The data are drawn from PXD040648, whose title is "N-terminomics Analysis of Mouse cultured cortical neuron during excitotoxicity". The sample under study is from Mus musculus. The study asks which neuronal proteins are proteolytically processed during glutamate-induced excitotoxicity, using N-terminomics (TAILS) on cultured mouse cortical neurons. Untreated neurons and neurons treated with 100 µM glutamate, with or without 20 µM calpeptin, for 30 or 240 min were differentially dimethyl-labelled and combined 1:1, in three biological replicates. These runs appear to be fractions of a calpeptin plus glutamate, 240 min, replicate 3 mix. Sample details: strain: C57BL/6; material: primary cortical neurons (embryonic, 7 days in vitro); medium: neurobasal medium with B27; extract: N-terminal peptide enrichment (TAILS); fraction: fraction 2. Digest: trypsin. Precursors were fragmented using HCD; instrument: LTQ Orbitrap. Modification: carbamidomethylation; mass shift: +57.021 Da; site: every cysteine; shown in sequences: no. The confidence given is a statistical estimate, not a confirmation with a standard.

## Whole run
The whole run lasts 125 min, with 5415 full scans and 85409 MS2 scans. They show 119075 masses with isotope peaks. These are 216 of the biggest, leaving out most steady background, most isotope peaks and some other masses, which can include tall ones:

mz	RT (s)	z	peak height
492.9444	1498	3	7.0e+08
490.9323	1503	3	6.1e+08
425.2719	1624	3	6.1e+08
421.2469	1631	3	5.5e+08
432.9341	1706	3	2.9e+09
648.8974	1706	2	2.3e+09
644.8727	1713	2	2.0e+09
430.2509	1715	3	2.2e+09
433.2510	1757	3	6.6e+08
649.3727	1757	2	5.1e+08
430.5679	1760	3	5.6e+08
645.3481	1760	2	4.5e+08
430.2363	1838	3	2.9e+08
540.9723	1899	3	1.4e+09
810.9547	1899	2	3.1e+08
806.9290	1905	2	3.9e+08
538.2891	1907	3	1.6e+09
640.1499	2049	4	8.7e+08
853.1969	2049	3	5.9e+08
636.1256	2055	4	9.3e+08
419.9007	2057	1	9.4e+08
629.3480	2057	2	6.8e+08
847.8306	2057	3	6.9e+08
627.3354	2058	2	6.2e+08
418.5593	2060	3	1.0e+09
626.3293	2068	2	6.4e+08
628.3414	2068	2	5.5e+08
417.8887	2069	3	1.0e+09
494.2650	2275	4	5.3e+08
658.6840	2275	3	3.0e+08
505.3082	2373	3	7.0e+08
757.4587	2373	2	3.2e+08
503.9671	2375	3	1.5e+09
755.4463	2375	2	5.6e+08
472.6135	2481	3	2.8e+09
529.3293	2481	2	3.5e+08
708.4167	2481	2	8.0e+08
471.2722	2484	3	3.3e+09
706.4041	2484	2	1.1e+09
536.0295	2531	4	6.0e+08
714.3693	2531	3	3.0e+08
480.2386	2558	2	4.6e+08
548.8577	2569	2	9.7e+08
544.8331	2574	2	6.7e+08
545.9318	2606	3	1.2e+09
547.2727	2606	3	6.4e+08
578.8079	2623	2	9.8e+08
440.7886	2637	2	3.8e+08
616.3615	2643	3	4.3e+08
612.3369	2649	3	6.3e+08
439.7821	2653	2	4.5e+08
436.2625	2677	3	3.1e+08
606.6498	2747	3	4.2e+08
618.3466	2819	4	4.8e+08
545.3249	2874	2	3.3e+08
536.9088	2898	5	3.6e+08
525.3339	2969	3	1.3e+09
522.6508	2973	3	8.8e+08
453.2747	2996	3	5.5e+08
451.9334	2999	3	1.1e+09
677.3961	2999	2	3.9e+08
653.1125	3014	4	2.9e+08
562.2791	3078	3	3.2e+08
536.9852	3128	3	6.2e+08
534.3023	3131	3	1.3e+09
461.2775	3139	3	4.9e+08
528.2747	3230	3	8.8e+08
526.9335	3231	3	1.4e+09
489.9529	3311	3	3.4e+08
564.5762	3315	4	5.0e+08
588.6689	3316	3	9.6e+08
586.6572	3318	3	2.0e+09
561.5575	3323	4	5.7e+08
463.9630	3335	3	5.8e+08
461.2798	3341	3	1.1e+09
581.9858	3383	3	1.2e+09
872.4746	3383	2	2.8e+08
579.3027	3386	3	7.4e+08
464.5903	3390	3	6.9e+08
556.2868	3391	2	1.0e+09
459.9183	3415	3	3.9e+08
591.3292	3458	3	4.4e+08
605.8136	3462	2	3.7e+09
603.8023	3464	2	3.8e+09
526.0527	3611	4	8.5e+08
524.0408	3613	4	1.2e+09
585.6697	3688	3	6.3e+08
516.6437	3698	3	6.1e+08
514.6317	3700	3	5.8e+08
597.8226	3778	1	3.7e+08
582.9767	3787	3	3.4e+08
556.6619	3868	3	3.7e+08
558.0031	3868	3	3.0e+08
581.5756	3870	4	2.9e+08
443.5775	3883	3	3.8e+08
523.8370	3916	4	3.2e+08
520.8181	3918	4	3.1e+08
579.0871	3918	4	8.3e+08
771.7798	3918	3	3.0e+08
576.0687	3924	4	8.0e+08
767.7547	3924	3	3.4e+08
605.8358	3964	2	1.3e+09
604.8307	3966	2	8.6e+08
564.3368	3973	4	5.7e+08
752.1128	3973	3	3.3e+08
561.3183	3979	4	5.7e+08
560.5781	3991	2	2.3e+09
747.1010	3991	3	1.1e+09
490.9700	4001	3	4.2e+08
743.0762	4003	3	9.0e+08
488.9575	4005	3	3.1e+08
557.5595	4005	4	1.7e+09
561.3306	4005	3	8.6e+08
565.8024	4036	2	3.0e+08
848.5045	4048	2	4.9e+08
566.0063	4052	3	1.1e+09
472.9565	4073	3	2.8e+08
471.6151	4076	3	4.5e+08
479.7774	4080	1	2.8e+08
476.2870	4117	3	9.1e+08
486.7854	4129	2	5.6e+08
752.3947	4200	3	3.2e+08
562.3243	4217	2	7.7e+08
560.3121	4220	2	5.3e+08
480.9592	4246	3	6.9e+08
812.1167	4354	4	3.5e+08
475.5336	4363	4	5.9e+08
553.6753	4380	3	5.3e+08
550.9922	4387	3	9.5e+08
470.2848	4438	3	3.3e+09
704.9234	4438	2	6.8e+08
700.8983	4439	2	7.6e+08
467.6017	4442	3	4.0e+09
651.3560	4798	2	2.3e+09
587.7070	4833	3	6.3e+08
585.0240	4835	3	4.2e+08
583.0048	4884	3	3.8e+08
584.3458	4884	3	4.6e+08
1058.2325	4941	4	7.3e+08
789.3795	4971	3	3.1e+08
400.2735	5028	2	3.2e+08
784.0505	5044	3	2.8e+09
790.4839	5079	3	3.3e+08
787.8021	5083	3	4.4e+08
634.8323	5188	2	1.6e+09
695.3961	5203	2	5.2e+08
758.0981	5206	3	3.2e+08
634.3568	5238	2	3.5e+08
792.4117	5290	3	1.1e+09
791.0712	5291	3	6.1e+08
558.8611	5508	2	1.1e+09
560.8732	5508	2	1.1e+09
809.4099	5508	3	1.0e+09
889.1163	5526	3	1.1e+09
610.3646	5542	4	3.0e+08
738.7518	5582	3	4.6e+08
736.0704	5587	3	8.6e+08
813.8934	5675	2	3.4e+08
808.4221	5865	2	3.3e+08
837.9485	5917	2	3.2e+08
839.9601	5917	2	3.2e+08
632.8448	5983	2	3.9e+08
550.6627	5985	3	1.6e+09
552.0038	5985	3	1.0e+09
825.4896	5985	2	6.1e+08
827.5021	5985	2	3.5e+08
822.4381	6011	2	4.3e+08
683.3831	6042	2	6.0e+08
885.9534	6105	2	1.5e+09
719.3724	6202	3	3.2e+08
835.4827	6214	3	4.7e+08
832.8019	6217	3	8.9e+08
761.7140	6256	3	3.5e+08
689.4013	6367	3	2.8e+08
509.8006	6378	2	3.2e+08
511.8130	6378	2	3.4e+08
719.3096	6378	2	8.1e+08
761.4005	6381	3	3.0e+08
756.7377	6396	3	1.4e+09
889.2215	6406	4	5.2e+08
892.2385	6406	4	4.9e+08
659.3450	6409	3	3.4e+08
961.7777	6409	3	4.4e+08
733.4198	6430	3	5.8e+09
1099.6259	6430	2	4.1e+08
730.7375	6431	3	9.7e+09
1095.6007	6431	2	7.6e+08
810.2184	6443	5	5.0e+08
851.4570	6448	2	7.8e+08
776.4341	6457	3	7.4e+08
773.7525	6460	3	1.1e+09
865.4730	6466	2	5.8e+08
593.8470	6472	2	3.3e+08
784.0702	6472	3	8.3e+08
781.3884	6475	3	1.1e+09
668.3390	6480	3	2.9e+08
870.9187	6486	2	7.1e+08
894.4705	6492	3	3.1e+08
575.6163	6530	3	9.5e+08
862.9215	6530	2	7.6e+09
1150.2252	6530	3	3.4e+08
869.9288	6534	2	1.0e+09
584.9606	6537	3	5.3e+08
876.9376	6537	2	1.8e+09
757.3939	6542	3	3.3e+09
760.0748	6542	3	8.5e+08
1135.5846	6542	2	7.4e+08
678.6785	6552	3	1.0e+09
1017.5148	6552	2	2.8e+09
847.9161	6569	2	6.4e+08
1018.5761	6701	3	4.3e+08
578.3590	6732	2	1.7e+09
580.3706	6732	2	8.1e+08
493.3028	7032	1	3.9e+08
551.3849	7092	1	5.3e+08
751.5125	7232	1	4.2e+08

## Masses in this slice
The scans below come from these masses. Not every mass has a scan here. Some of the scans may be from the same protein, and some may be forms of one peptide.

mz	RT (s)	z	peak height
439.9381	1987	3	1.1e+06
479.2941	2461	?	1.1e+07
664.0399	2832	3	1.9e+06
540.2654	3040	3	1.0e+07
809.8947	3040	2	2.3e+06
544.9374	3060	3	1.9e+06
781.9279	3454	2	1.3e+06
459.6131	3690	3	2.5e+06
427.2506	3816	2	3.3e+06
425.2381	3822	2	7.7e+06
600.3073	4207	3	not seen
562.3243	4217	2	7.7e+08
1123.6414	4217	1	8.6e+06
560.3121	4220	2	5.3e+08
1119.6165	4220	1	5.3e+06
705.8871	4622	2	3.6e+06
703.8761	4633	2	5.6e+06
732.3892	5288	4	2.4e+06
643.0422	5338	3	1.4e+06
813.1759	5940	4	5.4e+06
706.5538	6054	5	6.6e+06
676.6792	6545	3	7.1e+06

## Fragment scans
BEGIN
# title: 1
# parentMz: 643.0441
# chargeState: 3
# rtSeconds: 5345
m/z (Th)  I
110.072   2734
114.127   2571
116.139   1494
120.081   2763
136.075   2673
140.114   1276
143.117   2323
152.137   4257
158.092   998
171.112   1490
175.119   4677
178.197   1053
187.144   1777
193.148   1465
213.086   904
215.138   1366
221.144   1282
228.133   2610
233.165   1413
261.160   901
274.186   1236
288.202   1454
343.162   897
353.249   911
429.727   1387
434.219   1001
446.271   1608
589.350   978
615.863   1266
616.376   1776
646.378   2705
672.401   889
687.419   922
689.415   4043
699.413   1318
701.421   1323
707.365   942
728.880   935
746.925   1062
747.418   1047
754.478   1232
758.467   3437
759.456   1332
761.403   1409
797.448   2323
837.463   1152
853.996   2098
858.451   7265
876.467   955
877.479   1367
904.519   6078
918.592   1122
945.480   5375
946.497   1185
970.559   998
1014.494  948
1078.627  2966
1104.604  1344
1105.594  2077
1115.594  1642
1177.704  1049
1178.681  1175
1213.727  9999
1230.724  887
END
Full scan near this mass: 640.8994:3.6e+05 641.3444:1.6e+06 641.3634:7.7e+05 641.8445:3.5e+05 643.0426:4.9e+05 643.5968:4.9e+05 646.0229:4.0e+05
Interpreted peaks:
175.119: y_1 +R
687.419: y_7
918.592: y_9 +K[Dimethyl:2H(4)]A
1078.627: y_10 +C
1177.704: y_11 +V
589.350: y_11++
689.415: y_13++ +SL
746.925: y_14++ +D
797.448: y_15++ +T
853.996: y_16++ +L
904.519: y_17++ +T
221.144: b_2 +[Dimethyl:2H(4)]-ST
158.092: y_1-NH3
193.148: a_2
Putative peptide: [Dimethyl:2H(4)]-STLTDSLVCK[Dimethyl:2H(4)]AGIIASAR
Estimated confidence: probable
Other candidates: none found

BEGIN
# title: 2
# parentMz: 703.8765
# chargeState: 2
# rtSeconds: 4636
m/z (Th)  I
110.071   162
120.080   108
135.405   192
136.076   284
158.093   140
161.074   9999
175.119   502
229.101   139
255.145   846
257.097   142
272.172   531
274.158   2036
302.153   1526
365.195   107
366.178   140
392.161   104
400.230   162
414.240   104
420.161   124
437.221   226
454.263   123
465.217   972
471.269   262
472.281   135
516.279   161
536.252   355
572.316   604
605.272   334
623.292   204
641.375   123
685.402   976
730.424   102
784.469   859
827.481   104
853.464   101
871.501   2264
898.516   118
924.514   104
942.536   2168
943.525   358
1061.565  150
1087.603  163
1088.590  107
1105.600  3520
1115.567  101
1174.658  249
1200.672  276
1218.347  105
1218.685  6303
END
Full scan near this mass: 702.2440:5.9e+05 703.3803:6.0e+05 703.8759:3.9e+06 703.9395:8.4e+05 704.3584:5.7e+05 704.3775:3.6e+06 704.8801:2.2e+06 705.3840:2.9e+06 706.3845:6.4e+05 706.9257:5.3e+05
Interpreted peaks:
175.119: y_1 +R
272.172: y_2 +P
400.230: y_3 +Q
471.269: y_4 +A
572.316: y_5 +T
685.402: y_6 +L
784.469: y_7 +V
871.501: y_8 +S
942.536: y_9 +A
1105.600: y_10 +Y
1218.685: y_11 +L
302.153: b_2 +[Dimethyl]-CL
465.217: b_3 +Y
536.252: b_4 +A
623.292: b_5 +S
158.093: y_1-NH3
255.145: y_2-NH3
1200.672: y_11-H2O
605.272: b_5-H2O
161.074: a_1
274.158: a_2
437.221: a_3
136.076: imm Y
Putative peptide: [Dimethyl]-CLYASVLTAQPR
Estimated confidence: probable
Other candidates: none found

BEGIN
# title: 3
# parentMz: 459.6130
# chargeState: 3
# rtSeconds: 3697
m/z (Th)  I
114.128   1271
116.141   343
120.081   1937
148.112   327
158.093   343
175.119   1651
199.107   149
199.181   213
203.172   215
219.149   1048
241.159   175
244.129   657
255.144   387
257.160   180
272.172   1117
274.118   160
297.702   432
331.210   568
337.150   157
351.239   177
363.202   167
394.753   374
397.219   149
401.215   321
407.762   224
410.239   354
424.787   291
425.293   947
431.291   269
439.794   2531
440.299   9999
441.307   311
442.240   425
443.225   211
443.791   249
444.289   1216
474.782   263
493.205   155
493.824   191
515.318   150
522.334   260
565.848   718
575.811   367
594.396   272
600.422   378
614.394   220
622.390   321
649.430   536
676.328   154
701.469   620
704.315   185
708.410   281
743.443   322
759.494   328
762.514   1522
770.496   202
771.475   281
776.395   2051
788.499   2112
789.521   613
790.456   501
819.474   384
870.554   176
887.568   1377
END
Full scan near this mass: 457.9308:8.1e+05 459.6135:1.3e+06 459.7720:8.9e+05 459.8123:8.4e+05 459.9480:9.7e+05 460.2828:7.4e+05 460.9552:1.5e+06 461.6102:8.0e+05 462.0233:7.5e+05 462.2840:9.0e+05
Interpreted peaks:
175.119: y_1 +R
600.422: y_5
701.469: y_6 +T
351.239: y_6++
788.499: y_7 +S
394.753: y_7++
887.568: y_8 +V
444.289: y_8++
493.824: y_9++ +V
522.334: y_10++ +G
565.848: y_11++ +S
158.093: y_1-NH3
257.160: y_2-NH3
770.496: y_7-H2O
771.475: y_7-NH3
870.554: y_8-NH3
219.149: a_2
244.129: internal SGV
120.081: imm F
Putative peptide: VFSGVVSTGLK[Dimethyl]VR
Estimated confidence: probable
Other candidates: none found

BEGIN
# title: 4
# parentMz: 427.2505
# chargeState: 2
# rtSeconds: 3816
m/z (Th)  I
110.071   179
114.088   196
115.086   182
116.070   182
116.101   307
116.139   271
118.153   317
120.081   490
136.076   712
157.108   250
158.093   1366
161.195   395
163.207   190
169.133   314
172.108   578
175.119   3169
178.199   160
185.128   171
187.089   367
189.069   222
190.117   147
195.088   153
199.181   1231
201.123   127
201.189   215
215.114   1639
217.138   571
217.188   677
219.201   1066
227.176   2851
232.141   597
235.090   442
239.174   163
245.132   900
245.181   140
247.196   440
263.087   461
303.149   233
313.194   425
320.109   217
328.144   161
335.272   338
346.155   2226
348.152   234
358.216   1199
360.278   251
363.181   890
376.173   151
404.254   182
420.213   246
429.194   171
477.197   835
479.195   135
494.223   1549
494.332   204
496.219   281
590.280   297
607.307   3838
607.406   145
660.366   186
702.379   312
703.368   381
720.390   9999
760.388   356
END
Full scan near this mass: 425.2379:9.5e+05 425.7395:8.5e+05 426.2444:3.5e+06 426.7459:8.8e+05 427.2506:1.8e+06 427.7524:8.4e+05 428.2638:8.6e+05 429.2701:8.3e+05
Interpreted peaks:
175.119: y_1 +R
232.141: y_2 +G
363.181: y_3 +M
494.223: y_4 +M
607.307: y_5 +L
720.390: y_6 +I
247.196: b_2 +[Dimethyl:2H(4)]-TI
360.278: b_3 +L
157.108: y_1-H2O
158.093: y_1-NH3
215.114: y_2-NH3
346.155: y_3-NH3
477.197: y_4-NH3
590.280: y_5-NH3
703.368: y_6-NH3
219.201: a_2
189.069: internal MG
199.181: internal IL-CO
217.138: internal LM-CO
227.176: internal IL
245.132: internal LM
263.087: internal MM
320.109: internal MMG
358.216: internal ILM
376.173: internal LMM
Putative peptide: [Dimethyl:2H(4)]-TILMMGR
Estimated confidence: probable
Other candidates: none found

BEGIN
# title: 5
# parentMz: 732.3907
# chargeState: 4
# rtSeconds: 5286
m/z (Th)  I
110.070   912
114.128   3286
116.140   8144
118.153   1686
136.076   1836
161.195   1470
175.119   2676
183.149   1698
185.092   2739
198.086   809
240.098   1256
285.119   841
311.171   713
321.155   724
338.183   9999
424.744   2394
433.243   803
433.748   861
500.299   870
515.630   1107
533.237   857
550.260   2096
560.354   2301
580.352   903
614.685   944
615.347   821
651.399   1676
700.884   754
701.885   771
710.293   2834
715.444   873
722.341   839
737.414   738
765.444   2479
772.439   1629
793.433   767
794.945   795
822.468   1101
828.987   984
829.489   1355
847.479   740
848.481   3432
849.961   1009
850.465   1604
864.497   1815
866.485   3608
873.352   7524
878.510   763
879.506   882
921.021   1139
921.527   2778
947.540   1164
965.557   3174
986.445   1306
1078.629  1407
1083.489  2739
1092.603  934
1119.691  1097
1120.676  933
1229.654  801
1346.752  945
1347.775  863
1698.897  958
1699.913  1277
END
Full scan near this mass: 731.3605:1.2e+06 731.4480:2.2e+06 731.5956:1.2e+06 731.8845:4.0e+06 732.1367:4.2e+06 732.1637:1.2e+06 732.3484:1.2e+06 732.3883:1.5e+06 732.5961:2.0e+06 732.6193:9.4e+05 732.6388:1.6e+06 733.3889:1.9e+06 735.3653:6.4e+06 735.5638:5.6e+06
Interpreted peaks:
175.119: y_1 +R
338.183: y_2 +Y
550.260: y_4 +PD
710.293: y_5 +C
873.352: y_6 +Y
986.445: y_7 +L
1083.489: y_8 +P
615.347: b_16+++
321.155: y_2-NH3
533.237: y_4-NH3
850.465: b_7-NH3
118.153: a_1
110.070: imm H
136.076: imm Y
Putative peptide: [Dimethyl:2H(4)]-IIENLHDVAYK[Dimethyl:2H(4)]NALANPLYCPDYR
Estimated confidence: uncertain
Other candidates: none found

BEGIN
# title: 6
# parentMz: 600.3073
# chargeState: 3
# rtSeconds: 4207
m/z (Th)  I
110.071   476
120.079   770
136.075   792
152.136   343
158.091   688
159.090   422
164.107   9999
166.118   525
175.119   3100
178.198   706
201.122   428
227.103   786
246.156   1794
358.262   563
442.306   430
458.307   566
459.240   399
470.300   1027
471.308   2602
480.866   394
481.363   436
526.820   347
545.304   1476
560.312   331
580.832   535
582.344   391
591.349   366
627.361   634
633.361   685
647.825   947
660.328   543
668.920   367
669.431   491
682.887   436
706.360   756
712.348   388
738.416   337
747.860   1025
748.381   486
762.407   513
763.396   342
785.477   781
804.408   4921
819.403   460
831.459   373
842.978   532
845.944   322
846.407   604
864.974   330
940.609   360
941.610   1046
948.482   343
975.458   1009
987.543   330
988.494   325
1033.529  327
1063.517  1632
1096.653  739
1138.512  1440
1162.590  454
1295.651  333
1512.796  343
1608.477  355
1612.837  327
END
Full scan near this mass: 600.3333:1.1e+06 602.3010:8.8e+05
Interpreted peaks:
175.119: y_1 +R
246.156: y_2 +A
545.304: y_5 +VAE
660.328: y_6 +D
846.407: y_7 +W
975.458: y_8 +E
1138.512: y_9 +Y
647.825: y_10++ +K[Dimethyl]
712.348: y_11++ +E
747.860: y_12++ +A
804.408: y_13++ +L
158.091: y_1-NH3
164.107: a_1
470.300: internal LAEK[Dimethyl]
136.075: imm Y
159.090: imm W
Putative peptide: [Dimethyl]-YLAEK[Dimethyl]YEWDVAEAR
Estimated confidence: probable
Other candidates: none found

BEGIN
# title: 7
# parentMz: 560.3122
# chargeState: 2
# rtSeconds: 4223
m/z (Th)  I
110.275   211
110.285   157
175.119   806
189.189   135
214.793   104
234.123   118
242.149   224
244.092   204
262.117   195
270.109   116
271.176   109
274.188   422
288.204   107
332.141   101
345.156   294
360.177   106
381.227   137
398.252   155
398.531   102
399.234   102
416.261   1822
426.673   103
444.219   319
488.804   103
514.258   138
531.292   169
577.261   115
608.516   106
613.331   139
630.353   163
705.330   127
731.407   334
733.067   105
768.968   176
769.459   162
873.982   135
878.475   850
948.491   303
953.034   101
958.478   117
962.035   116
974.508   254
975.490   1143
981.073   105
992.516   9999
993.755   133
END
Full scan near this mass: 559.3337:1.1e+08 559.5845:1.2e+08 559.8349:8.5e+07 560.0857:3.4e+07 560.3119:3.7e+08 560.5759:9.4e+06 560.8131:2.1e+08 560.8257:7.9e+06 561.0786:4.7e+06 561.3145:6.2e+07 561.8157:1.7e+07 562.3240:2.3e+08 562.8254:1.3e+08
Interpreted peaks:
175.119: y_1 +R
288.204: y_2 +I
416.261: y_3 +Q
531.292: y_4 +D
630.353: y_5 +V
731.407: y_6 +T
878.475: y_7 +F
992.516: y_8 +N
242.149: b_2 +[Dimethyl]-VN
271.176: y_2-NH3
398.252: y_3-H2O
399.234: y_3-NH3
514.258: y_4-NH3
613.331: y_5-NH3
974.508: y_8-H2O
975.490: y_8-NH3
234.123: internal NF-CO
244.092: internal DQ
262.117: internal NF
Putative peptide: [Dimethyl]-VNFTVDQIR
Estimated confidence: probable
Other candidates: none found

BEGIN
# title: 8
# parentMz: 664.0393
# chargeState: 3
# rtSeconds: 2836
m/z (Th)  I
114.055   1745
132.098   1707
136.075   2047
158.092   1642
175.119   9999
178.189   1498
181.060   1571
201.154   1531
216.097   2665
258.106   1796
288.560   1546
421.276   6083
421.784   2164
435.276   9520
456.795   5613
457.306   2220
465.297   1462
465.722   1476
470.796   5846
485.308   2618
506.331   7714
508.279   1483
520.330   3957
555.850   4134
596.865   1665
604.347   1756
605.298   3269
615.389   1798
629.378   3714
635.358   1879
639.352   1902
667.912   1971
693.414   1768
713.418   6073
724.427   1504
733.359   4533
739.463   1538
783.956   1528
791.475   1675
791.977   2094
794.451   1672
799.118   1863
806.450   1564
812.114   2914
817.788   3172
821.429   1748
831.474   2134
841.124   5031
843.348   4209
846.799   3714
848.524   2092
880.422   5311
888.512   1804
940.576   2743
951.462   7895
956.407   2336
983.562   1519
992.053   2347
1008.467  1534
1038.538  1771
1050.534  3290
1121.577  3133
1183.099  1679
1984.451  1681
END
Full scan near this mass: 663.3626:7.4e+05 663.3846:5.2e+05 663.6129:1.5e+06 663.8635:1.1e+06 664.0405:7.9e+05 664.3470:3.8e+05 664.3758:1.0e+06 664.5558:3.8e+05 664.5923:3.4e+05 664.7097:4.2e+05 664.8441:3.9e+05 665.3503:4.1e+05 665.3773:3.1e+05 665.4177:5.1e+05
Interpreted peaks:
175.119: y_1 +R
605.298: y_5
733.359: y_6 +Q
880.422: y_7 +F
951.462: y_8 +A
1050.534: y_9 +V
1121.577: y_10 +A
639.352: y_11++ +K[Dimethyl]
831.474: y_14++ +K[Dimethyl]ID
216.097: b_2 +SQ
485.308: b_4 +LK[Dimethyl]
713.418: b_6 +ID
435.276: b_7++ +K[Dimethyl]
940.576: b_8 +A
470.796: b_8++
520.330: b_9++ +V
555.850: b_10++ +A
629.378: b_11++ +F
693.414: b_12++ +Q
158.092: y_1-NH3
Putative peptide: SQLK[Dimethyl]IDK[Dimethyl]AVAFQNSQTR
Estimated confidence: probable
Other candidates: none found

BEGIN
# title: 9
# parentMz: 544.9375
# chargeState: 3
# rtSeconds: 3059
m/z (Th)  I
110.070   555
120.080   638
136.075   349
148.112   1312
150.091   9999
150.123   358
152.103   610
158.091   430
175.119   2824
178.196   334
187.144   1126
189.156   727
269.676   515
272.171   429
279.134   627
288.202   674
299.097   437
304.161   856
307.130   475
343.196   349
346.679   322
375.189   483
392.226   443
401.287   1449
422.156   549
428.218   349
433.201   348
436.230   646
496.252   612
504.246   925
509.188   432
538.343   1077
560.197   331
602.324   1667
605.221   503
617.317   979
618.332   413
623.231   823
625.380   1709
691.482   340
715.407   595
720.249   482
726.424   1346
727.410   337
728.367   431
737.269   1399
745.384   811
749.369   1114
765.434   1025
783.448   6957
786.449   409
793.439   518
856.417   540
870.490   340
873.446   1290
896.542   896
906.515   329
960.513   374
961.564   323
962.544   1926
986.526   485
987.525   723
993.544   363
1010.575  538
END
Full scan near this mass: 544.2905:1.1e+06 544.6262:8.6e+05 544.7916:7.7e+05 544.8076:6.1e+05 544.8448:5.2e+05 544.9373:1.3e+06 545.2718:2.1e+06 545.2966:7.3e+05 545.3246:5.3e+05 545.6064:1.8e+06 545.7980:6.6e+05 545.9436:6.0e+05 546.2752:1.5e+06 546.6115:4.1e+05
Interpreted peaks:
175.119: y_1 +R
288.202: y_2 +L
401.287: y_3 +L
538.343: y_4 +H
269.676: y_4++
625.380: y_5 +S
726.424: y_6 +T
783.448: y_7 +G
392.226: y_7++
896.542: y_8 +L
1010.575: y_9 +N
307.130: b_2 +YE[Methyl]
422.156: b_3 +D
509.188: b_4 +S
623.231: b_5 +N
737.269: b_6 +N
158.091: y_1-NH3
765.434: y_7-H2O
993.544: y_9-NH3
605.221: b_5-H2O
720.249: b_6-NH3
279.134: a_2
110.070: imm H
136.075: imm Y
Putative peptide: YE[Methyl]DSNNLGTSHLLR
Estimated confidence: favoured
Other candidates: none found

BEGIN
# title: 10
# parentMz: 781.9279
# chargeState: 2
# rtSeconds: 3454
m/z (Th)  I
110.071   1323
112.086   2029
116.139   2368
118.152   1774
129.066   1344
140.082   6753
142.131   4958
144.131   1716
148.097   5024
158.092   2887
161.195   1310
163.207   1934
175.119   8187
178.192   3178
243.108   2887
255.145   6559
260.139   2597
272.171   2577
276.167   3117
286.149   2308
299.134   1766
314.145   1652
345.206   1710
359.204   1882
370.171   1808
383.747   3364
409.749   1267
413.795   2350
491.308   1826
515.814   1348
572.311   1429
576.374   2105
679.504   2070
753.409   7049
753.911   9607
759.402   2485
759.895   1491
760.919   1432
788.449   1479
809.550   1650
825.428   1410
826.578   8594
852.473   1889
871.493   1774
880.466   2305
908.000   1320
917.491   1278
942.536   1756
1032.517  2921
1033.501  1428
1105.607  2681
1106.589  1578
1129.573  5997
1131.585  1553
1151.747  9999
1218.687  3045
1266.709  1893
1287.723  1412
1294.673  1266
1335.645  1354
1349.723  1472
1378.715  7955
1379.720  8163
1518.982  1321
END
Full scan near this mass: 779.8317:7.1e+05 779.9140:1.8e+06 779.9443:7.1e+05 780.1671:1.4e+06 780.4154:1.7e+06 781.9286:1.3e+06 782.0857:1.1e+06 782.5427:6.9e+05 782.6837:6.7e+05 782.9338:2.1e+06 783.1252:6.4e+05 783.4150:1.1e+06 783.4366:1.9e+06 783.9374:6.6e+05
Compared with scan 2, the neutral mass is about 156.10 Da heavier. Shared peaks include that scan's y_1, y_2, y_5, y_8, y_9, y_10 and y_11.
Interpreted peaks:
175.119: y_1 +R
272.171: y_2 +P
572.311: y_5 +TAQ
871.493: y_8 +SVL
942.536: y_9 +A
1105.607: y_10 +Y
1218.687: y_11 +L
1378.715: y_12 +C
158.092: y_1-NH3
255.145: y_2-NH3
112.086: imm R-NH3
1379.720: y_12 iso1
Putative peptide: [Dimethyl]-RCLYASVLTAQPR
Estimated confidence: probable
Other candidates: none found

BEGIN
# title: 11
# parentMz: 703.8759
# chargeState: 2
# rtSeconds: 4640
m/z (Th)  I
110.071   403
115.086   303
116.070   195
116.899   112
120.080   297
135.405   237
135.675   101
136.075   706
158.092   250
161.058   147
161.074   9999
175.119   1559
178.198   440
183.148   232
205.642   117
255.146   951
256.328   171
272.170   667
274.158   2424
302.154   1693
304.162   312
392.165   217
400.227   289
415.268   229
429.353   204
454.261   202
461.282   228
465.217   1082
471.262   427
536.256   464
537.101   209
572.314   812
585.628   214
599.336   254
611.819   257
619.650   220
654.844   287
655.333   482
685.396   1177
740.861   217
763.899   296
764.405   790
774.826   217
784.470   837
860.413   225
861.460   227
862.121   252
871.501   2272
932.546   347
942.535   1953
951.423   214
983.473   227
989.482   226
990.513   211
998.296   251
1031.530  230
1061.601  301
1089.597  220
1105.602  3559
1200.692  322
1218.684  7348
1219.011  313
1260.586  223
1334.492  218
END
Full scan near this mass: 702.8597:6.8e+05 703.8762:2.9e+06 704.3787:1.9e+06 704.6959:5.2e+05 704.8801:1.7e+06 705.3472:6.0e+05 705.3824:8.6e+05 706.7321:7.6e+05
The same precursor as scan 2 and at about the same time. Recurring here: that scan's y_4, y_5, y_6, y_7, y_8, y_9, y_10 and y_11.
Interpreted peaks:
175.119: y_1 +R
272.170: y_2 +P
400.227: y_3 +Q
471.262: y_4 +A
572.314: y_5 +T
685.396: y_6 +L
784.470: y_7 +V
871.501: y_8 +S
942.535: y_9 +A
1105.602: y_10 +Y
1218.684: y_11 +L
302.154: b_2 +[Dimethyl]-CL
465.217: b_3 +Y
536.256: b_4 +A
158.092: y_1-NH3
255.146: y_2-NH3
1200.692: y_11-H2O
161.074: a_1
274.158: a_2
136.075: imm Y
Putative peptide: [Dimethyl]-CLYASVLTAQPR
Estimated confidence: probable
Other candidates: none found

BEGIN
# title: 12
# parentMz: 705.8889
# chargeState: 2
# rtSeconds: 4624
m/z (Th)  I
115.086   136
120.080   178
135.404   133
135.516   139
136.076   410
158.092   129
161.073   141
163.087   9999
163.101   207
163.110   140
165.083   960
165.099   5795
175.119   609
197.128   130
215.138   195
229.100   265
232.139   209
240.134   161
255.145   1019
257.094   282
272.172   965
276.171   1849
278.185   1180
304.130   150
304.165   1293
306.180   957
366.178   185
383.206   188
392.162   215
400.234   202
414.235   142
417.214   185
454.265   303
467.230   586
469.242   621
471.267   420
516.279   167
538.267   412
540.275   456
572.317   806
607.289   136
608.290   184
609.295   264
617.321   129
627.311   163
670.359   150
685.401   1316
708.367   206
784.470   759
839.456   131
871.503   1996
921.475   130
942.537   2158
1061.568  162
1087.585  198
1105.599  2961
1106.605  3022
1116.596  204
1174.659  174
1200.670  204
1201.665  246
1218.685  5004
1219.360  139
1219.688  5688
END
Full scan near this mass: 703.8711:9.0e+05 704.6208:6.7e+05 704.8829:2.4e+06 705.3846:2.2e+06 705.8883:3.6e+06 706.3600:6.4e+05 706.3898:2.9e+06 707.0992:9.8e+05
Compared with scan 2, this peptide measures about 4.02 Da heavier. Shared peaks include scan 2's y_4, y_5, y_6, y_7, y_8, y_9, y_10 and y_11. Shifted by that mass: that scan's b_2 to 306.180, b_3 to 469.242, b_4 to 540.275, b_5 to 627.311.
Interpreted peaks:
175.119: y_1 +R
272.172: y_2 +P
400.234: y_3 +Q
471.267: y_4 +A
572.317: y_5 +T
685.401: y_6 +L
784.470: y_7 +V
871.503: y_8 +S
942.537: y_9 +A
1105.599: y_10 +Y
1218.685: y_11 +L
306.180: b_2 +[Dimethyl:2H(4)]-CL
469.242: b_3 +Y
540.275: b_4 +A
627.311: b_5 +S
839.456: b_7 +VL
158.092: y_1-NH3
255.145: y_2-NH3
383.206: y_3-NH3
1087.585: y_10-H2O
1200.670: y_11-H2O
1201.665: y_11-NH3
609.295: b_5-H2O
708.367: b_6-H2O
165.099: a_1
278.185: a_2
197.128: internal LT-H2O
215.138: internal LT
414.235: internal LTAQ
136.076: imm Y
1106.605: y_10 iso1
1219.688: y_11 iso1
Putative peptide: [Dimethyl:2H(4)]-CLYASVLTAQPR
Estimated confidence: probable
Other candidates: none found

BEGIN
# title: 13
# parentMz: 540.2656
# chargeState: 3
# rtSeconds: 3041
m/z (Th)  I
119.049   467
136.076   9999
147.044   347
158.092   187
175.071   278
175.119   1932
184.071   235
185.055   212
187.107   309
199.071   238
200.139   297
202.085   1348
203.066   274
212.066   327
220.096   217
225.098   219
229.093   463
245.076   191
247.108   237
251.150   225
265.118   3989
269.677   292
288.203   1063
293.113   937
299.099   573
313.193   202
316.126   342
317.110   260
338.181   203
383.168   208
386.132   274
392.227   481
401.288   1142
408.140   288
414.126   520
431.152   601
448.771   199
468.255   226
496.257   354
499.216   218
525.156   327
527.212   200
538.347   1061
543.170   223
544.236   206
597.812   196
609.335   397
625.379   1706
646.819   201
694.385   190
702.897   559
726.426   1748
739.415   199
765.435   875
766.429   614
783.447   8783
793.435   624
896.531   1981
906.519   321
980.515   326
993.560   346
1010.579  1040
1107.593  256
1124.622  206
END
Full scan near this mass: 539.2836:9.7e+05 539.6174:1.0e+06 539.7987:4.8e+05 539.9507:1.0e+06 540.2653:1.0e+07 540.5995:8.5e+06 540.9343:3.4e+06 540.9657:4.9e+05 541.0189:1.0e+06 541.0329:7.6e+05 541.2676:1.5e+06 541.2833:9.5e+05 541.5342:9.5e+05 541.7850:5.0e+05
Interpreted peaks:
175.119: y_1 +R
288.203: y_2 +L
401.288: y_3 +L
538.347: y_4 +H
269.677: y_4++
625.379: y_5 +S
313.193: y_5++
726.426: y_6 +T
783.447: y_7 +G
392.227: y_7++
896.531: y_8 +L
448.771: y_8++
1010.579: y_9 +N
1124.622: y_10 +N
293.113: b_2 +YE
408.140: b_3 +D
158.092: y_1-NH3
765.435: y_7-H2O
1107.593: y_10-NH3
597.812: y_11-NH3++
265.118: a_2
175.071: internal DS-CO
185.055: internal DS-H2O
203.066: internal DS
225.098: internal SH
229.093: internal NN
245.076: internal ED
251.150: internal HL
299.099: internal DSN-H2O
316.126: internal SNN
317.110: internal DSN
338.181: internal SHL
383.168: internal GTSH
431.152: internal DSNN
136.076: imm Y
Putative peptide: YEDSNNLGTSHLLR
Estimated confidence: secure
Other candidates: none found

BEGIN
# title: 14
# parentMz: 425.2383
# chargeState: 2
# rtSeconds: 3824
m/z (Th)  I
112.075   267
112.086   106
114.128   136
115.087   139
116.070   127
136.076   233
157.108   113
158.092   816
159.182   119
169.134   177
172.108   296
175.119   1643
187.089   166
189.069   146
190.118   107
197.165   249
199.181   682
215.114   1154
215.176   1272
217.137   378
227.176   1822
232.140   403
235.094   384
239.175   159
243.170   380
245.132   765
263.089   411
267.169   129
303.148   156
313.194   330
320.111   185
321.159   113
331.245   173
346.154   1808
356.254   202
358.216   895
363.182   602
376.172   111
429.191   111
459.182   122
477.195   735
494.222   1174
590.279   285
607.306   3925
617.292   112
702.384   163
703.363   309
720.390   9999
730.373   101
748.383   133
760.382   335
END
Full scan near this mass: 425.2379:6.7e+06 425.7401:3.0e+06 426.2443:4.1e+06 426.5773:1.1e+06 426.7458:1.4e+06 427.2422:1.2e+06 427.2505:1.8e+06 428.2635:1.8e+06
Compared with scan 4, the neutral mass is about 4.02 Da lighter. Shared peaks include that scan's y_1, y_2, y_3, y_4, y_5 and y_6. Shifted by that mass: scan 4's b_2 to 243.170, b_3 to 356.254.
Interpreted peaks:
175.119: y_1 +R
232.140: y_2 +G
363.182: y_3 +M
494.222: y_4 +M
607.306: y_5 +L
720.390: y_6 +I
243.170: b_2 +[Dimethyl]-TI
356.254: b_3 +L
157.108: y_1-H2O
158.092: y_1-NH3
215.114: y_2-NH3
346.154: y_3-NH3
477.195: y_4-NH3
590.279: y_5-NH3
703.363: y_6-NH3
215.176: a_2
189.069: internal MG
199.181: internal IL-CO
217.137: internal LM-CO
227.176: internal IL
235.094: internal MM-CO
245.132: internal LM
263.089: internal MM
320.111: internal MMG
358.216: internal ILM
376.172: internal LMM
112.086: imm R-NH3
Putative peptide: [Dimethyl]-TILMMGR
Estimated confidence: probable
Other candidates: none found

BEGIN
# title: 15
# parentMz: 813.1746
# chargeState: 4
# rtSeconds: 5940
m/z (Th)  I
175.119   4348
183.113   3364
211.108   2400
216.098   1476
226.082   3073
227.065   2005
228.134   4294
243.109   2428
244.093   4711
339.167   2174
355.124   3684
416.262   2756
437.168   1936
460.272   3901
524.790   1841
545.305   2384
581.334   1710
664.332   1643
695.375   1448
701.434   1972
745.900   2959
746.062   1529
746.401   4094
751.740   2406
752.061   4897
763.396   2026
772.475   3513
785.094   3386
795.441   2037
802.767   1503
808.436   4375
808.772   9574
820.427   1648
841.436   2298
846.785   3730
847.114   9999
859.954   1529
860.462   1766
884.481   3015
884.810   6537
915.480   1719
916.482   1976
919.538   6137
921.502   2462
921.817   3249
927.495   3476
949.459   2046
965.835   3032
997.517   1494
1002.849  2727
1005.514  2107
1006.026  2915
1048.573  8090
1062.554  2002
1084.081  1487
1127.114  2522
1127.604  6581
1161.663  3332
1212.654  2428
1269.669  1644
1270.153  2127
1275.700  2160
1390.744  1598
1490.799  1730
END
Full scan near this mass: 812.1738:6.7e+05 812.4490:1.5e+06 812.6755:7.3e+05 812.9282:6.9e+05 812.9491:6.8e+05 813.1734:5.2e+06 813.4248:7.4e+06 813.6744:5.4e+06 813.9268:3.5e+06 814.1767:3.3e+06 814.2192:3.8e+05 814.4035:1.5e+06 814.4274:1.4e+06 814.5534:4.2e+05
Interpreted peaks:
175.119: y_1 +R
416.262: y_3 +LQ
545.305: y_4 +E
701.434: y_5 +K[Dimethyl]
772.475: y_6 +A
919.538: y_7 +F
460.272: y_7++
1048.573: y_8 +E
524.790: y_8++
1161.663: y_9 +L
581.334: y_9++
1275.700: y_10 +N
695.375: y_11++ +N
1490.799: y_12 +T
745.900: y_12++
795.441: y_13++ +V
859.954: y_14++ +E
1005.514: y_16++ +YQ
1127.114: y_18++ +SK[Dimethyl]
751.740: y_18+++
808.436: y_20+++ +AV
1269.669: y_21++ +D
846.785: y_21+++
884.481: y_22+++ +L
228.134: b_2 +LN
915.480: y_15-NH3++
211.108: b_2-NH3
339.167: b_3-NH3
216.098: internal TN
243.109: internal NQ
244.093: internal QD
746.401: y_12++ iso1
808.772: y_20+++ iso1
847.114: y_21+++ iso1
860.462: y_14++ iso1
884.810: y_22+++ iso1
Putative peptide: LNQDQLDAVSK[Dimethyl]YQEVTNNLEFAK[Dimethyl]ELQR
Estimated confidence: probable
Other candidates: none found

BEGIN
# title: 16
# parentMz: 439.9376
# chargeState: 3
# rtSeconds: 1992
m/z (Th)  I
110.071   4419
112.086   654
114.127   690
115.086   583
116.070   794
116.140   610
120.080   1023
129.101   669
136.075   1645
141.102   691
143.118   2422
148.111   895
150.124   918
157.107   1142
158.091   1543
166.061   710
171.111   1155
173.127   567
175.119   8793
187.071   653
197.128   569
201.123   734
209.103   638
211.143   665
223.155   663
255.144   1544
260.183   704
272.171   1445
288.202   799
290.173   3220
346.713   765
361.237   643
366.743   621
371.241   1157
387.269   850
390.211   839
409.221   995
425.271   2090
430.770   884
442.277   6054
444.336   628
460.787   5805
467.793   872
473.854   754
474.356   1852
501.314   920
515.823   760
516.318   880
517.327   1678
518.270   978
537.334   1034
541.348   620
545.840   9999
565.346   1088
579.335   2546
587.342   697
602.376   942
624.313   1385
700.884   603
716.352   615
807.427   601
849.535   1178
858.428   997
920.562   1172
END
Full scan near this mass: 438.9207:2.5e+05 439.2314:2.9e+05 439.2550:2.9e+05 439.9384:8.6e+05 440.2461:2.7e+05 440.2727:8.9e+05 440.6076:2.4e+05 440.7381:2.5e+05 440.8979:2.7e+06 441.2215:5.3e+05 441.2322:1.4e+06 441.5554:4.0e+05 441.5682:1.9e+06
Interpreted peaks:
175.119: y_1 +R
565.346: y_4 +AK[Dimethyl]Y
361.237: y_5++ +K[Dimethyl]
849.535: y_7 +GA
425.271: y_7++
920.562: y_8 +A
460.787: y_8++
517.327: y_9++ +L
545.840: y_10++ +G
602.376: y_11++ +L
157.107: y_1-H2O
158.091: y_1-NH3
537.334: y_10-NH3++
579.335: b_8-H2O
143.118: internal GL-CO
171.111: internal GL
112.086: imm R-NH3
136.075: imm Y
Putative peptide: GGLGLAGAK[Dimethyl]AK[Dimethyl]YR
Estimated confidence: probable
Other candidates: none found

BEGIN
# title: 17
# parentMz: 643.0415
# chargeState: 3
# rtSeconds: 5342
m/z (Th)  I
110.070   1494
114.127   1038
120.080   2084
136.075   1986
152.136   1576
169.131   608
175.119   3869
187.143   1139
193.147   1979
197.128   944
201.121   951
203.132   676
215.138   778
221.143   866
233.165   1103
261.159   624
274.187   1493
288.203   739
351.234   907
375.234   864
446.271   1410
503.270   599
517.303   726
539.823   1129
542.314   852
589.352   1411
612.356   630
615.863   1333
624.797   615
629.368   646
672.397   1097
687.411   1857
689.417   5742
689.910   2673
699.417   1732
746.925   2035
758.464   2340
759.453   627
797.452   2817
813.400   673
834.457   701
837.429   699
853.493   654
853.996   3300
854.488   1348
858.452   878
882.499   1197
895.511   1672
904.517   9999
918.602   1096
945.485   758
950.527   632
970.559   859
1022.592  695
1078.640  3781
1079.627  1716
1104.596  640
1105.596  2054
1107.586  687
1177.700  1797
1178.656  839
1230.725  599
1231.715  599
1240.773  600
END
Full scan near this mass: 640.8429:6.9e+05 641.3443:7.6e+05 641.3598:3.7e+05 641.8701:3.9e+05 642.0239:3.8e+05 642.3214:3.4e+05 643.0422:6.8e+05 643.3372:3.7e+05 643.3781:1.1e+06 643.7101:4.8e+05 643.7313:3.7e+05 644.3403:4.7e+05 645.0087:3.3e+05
The same precursor as scan 1 and at about the same time. The peaks in common include that scan's y_10, y_11, y_11++, y_13++, y_14++, y_15++, y_16++ and y_17++.
Interpreted peaks:
175.119: y_1 +R
517.303: y_5
687.411: y_7 +GI
758.464: y_8 +A
918.602: y_9 +K[Dimethyl:2H(4)]
1078.640: y_10 +C
539.823: y_10++
1177.700: y_11 +V
589.352: y_11++
689.417: y_13++ +SL
746.925: y_14++ +D
797.452: y_15++ +T
853.996: y_16++ +L
904.517: y_17++ +T
221.143: b_2 +[Dimethyl:2H(4)]-ST
895.511: y_17-H2O++
203.132: b_2-H2O
193.147: a_2
187.143: internal TL-CO
197.128: internal TL-H2O
201.121: internal SL
215.138: internal TL
Putative peptide: [Dimethyl:2H(4)]-STLTDSLVCK[Dimethyl:2H(4)]AGIIASAR
Estimated confidence: probable
Other candidates: none found

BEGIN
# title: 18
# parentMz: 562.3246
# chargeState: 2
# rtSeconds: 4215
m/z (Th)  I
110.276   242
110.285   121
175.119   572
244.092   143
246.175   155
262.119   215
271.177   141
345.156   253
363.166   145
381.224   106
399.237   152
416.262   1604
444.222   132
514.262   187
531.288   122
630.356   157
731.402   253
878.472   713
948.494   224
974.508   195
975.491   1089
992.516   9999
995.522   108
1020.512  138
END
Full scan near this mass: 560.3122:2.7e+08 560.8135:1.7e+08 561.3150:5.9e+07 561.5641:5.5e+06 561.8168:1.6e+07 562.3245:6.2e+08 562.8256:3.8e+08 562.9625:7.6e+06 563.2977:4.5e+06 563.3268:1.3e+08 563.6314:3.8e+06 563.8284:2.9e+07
Compared with scan 7, this peptide measures about 4.02 Da heavier. Shared peaks include that scan's y_1, y_3, y_4, y_5, y_6, y_7 and y_8. Shifted by that mass: scan 7's b_2 to 246.175.
Interpreted peaks:
175.119: y_1 +R
416.262: y_3 +QI
531.288: y_4 +D
630.356: y_5 +V
731.402: y_6 +T
878.472: y_7 +F
992.516: y_8 +N
246.175: b_2 +[Dimethyl:2H(4)]-VN
271.177: y_2-NH3
399.237: y_3-NH3
514.262: y_4-NH3
974.508: y_8-H2O
975.491: y_8-NH3
244.092: internal DQ
262.119: internal NF
345.156: internal NFT-H2O
363.166: internal NFT
Putative peptide: [Dimethyl:2H(4)]-VNFTVDQIR
Estimated confidence: probable
Other candidates: none found

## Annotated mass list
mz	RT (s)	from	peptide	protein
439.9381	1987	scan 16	GGLGLAGAK[Dimethyl]AK[Dimethyl]YR	Uqcrc2
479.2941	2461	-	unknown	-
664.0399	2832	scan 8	SQLK[Dimethyl]IDK[Dimethyl]AVAFQNSQTR	Uqcrc2
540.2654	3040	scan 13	YEDSNNLGTSHLLR	Uqcrc2
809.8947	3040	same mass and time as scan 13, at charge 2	YEDSNNLGTSHLLR	Uqcrc2
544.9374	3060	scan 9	YE[Methyl]DSNNLGTSHLLR (uncertain)	Uqcrc2, if the peptide is right
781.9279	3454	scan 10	[Dimethyl]-RCLYASVLTAQPR	Eef2
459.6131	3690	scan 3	VFSGVVSTGLK[Dimethyl]VR	Eef2
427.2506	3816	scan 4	[Dimethyl:2H(4)]-TILMMGR	Eef2
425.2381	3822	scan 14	[Dimethyl]-TILMMGR	Eef2
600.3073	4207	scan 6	[Dimethyl]-YLAEK[Dimethyl]YEWDVAEAR	Eef2
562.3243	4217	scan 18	[Dimethyl:2H(4)]-VNFTVDQIR	Eef2
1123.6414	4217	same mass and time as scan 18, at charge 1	[Dimethyl:2H(4)]-VNFTVDQIR	Eef2
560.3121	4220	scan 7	[Dimethyl]-VNFTVDQIR	Eef2
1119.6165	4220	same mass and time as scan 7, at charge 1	[Dimethyl]-VNFTVDQIR	Eef2
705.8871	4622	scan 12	[Dimethyl:2H(4)]-CLYASVLTAQPR	Eef2
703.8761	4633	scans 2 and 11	[Dimethyl]-CLYASVLTAQPR	Eef2
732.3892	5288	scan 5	[Dimethyl:2H(4)]-IIENLHDVAYK[Dimethyl:2H(4)]NALANPLYCPDYR (only a guess)	Uqcrc2, if the peptide is right
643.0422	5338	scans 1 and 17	[Dimethyl:2H(4)]-STLTDSLVCK[Dimethyl:2H(4)]AGIIASAR	Eef2
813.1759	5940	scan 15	LNQDQLDAVSK[Dimethyl]YQEVTNNLEFAK[Dimethyl]ELQR	Caprin1
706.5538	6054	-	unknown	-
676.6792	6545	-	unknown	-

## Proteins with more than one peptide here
- Scans 1, 2, 3, 4, 6, 7, 10, 11, 12, 14, 17 and 18: 7 peptides of Elongation factor 2 (Eef2, P58252). These scans cover residues 2-10, 33-50, 416-428, 450-456, 634-647 and 727-739 of its 858 residues.
- Scans 8, 13 and 16: 3 peptides of Cytochrome b-c1 complex subunit 2, mitochondrial (Uqcrc2, Q9DB77). These scans cover residues 71-84, 156-172 and 242-254 of its 453 residues. Scans 5 and 9 may belong here too.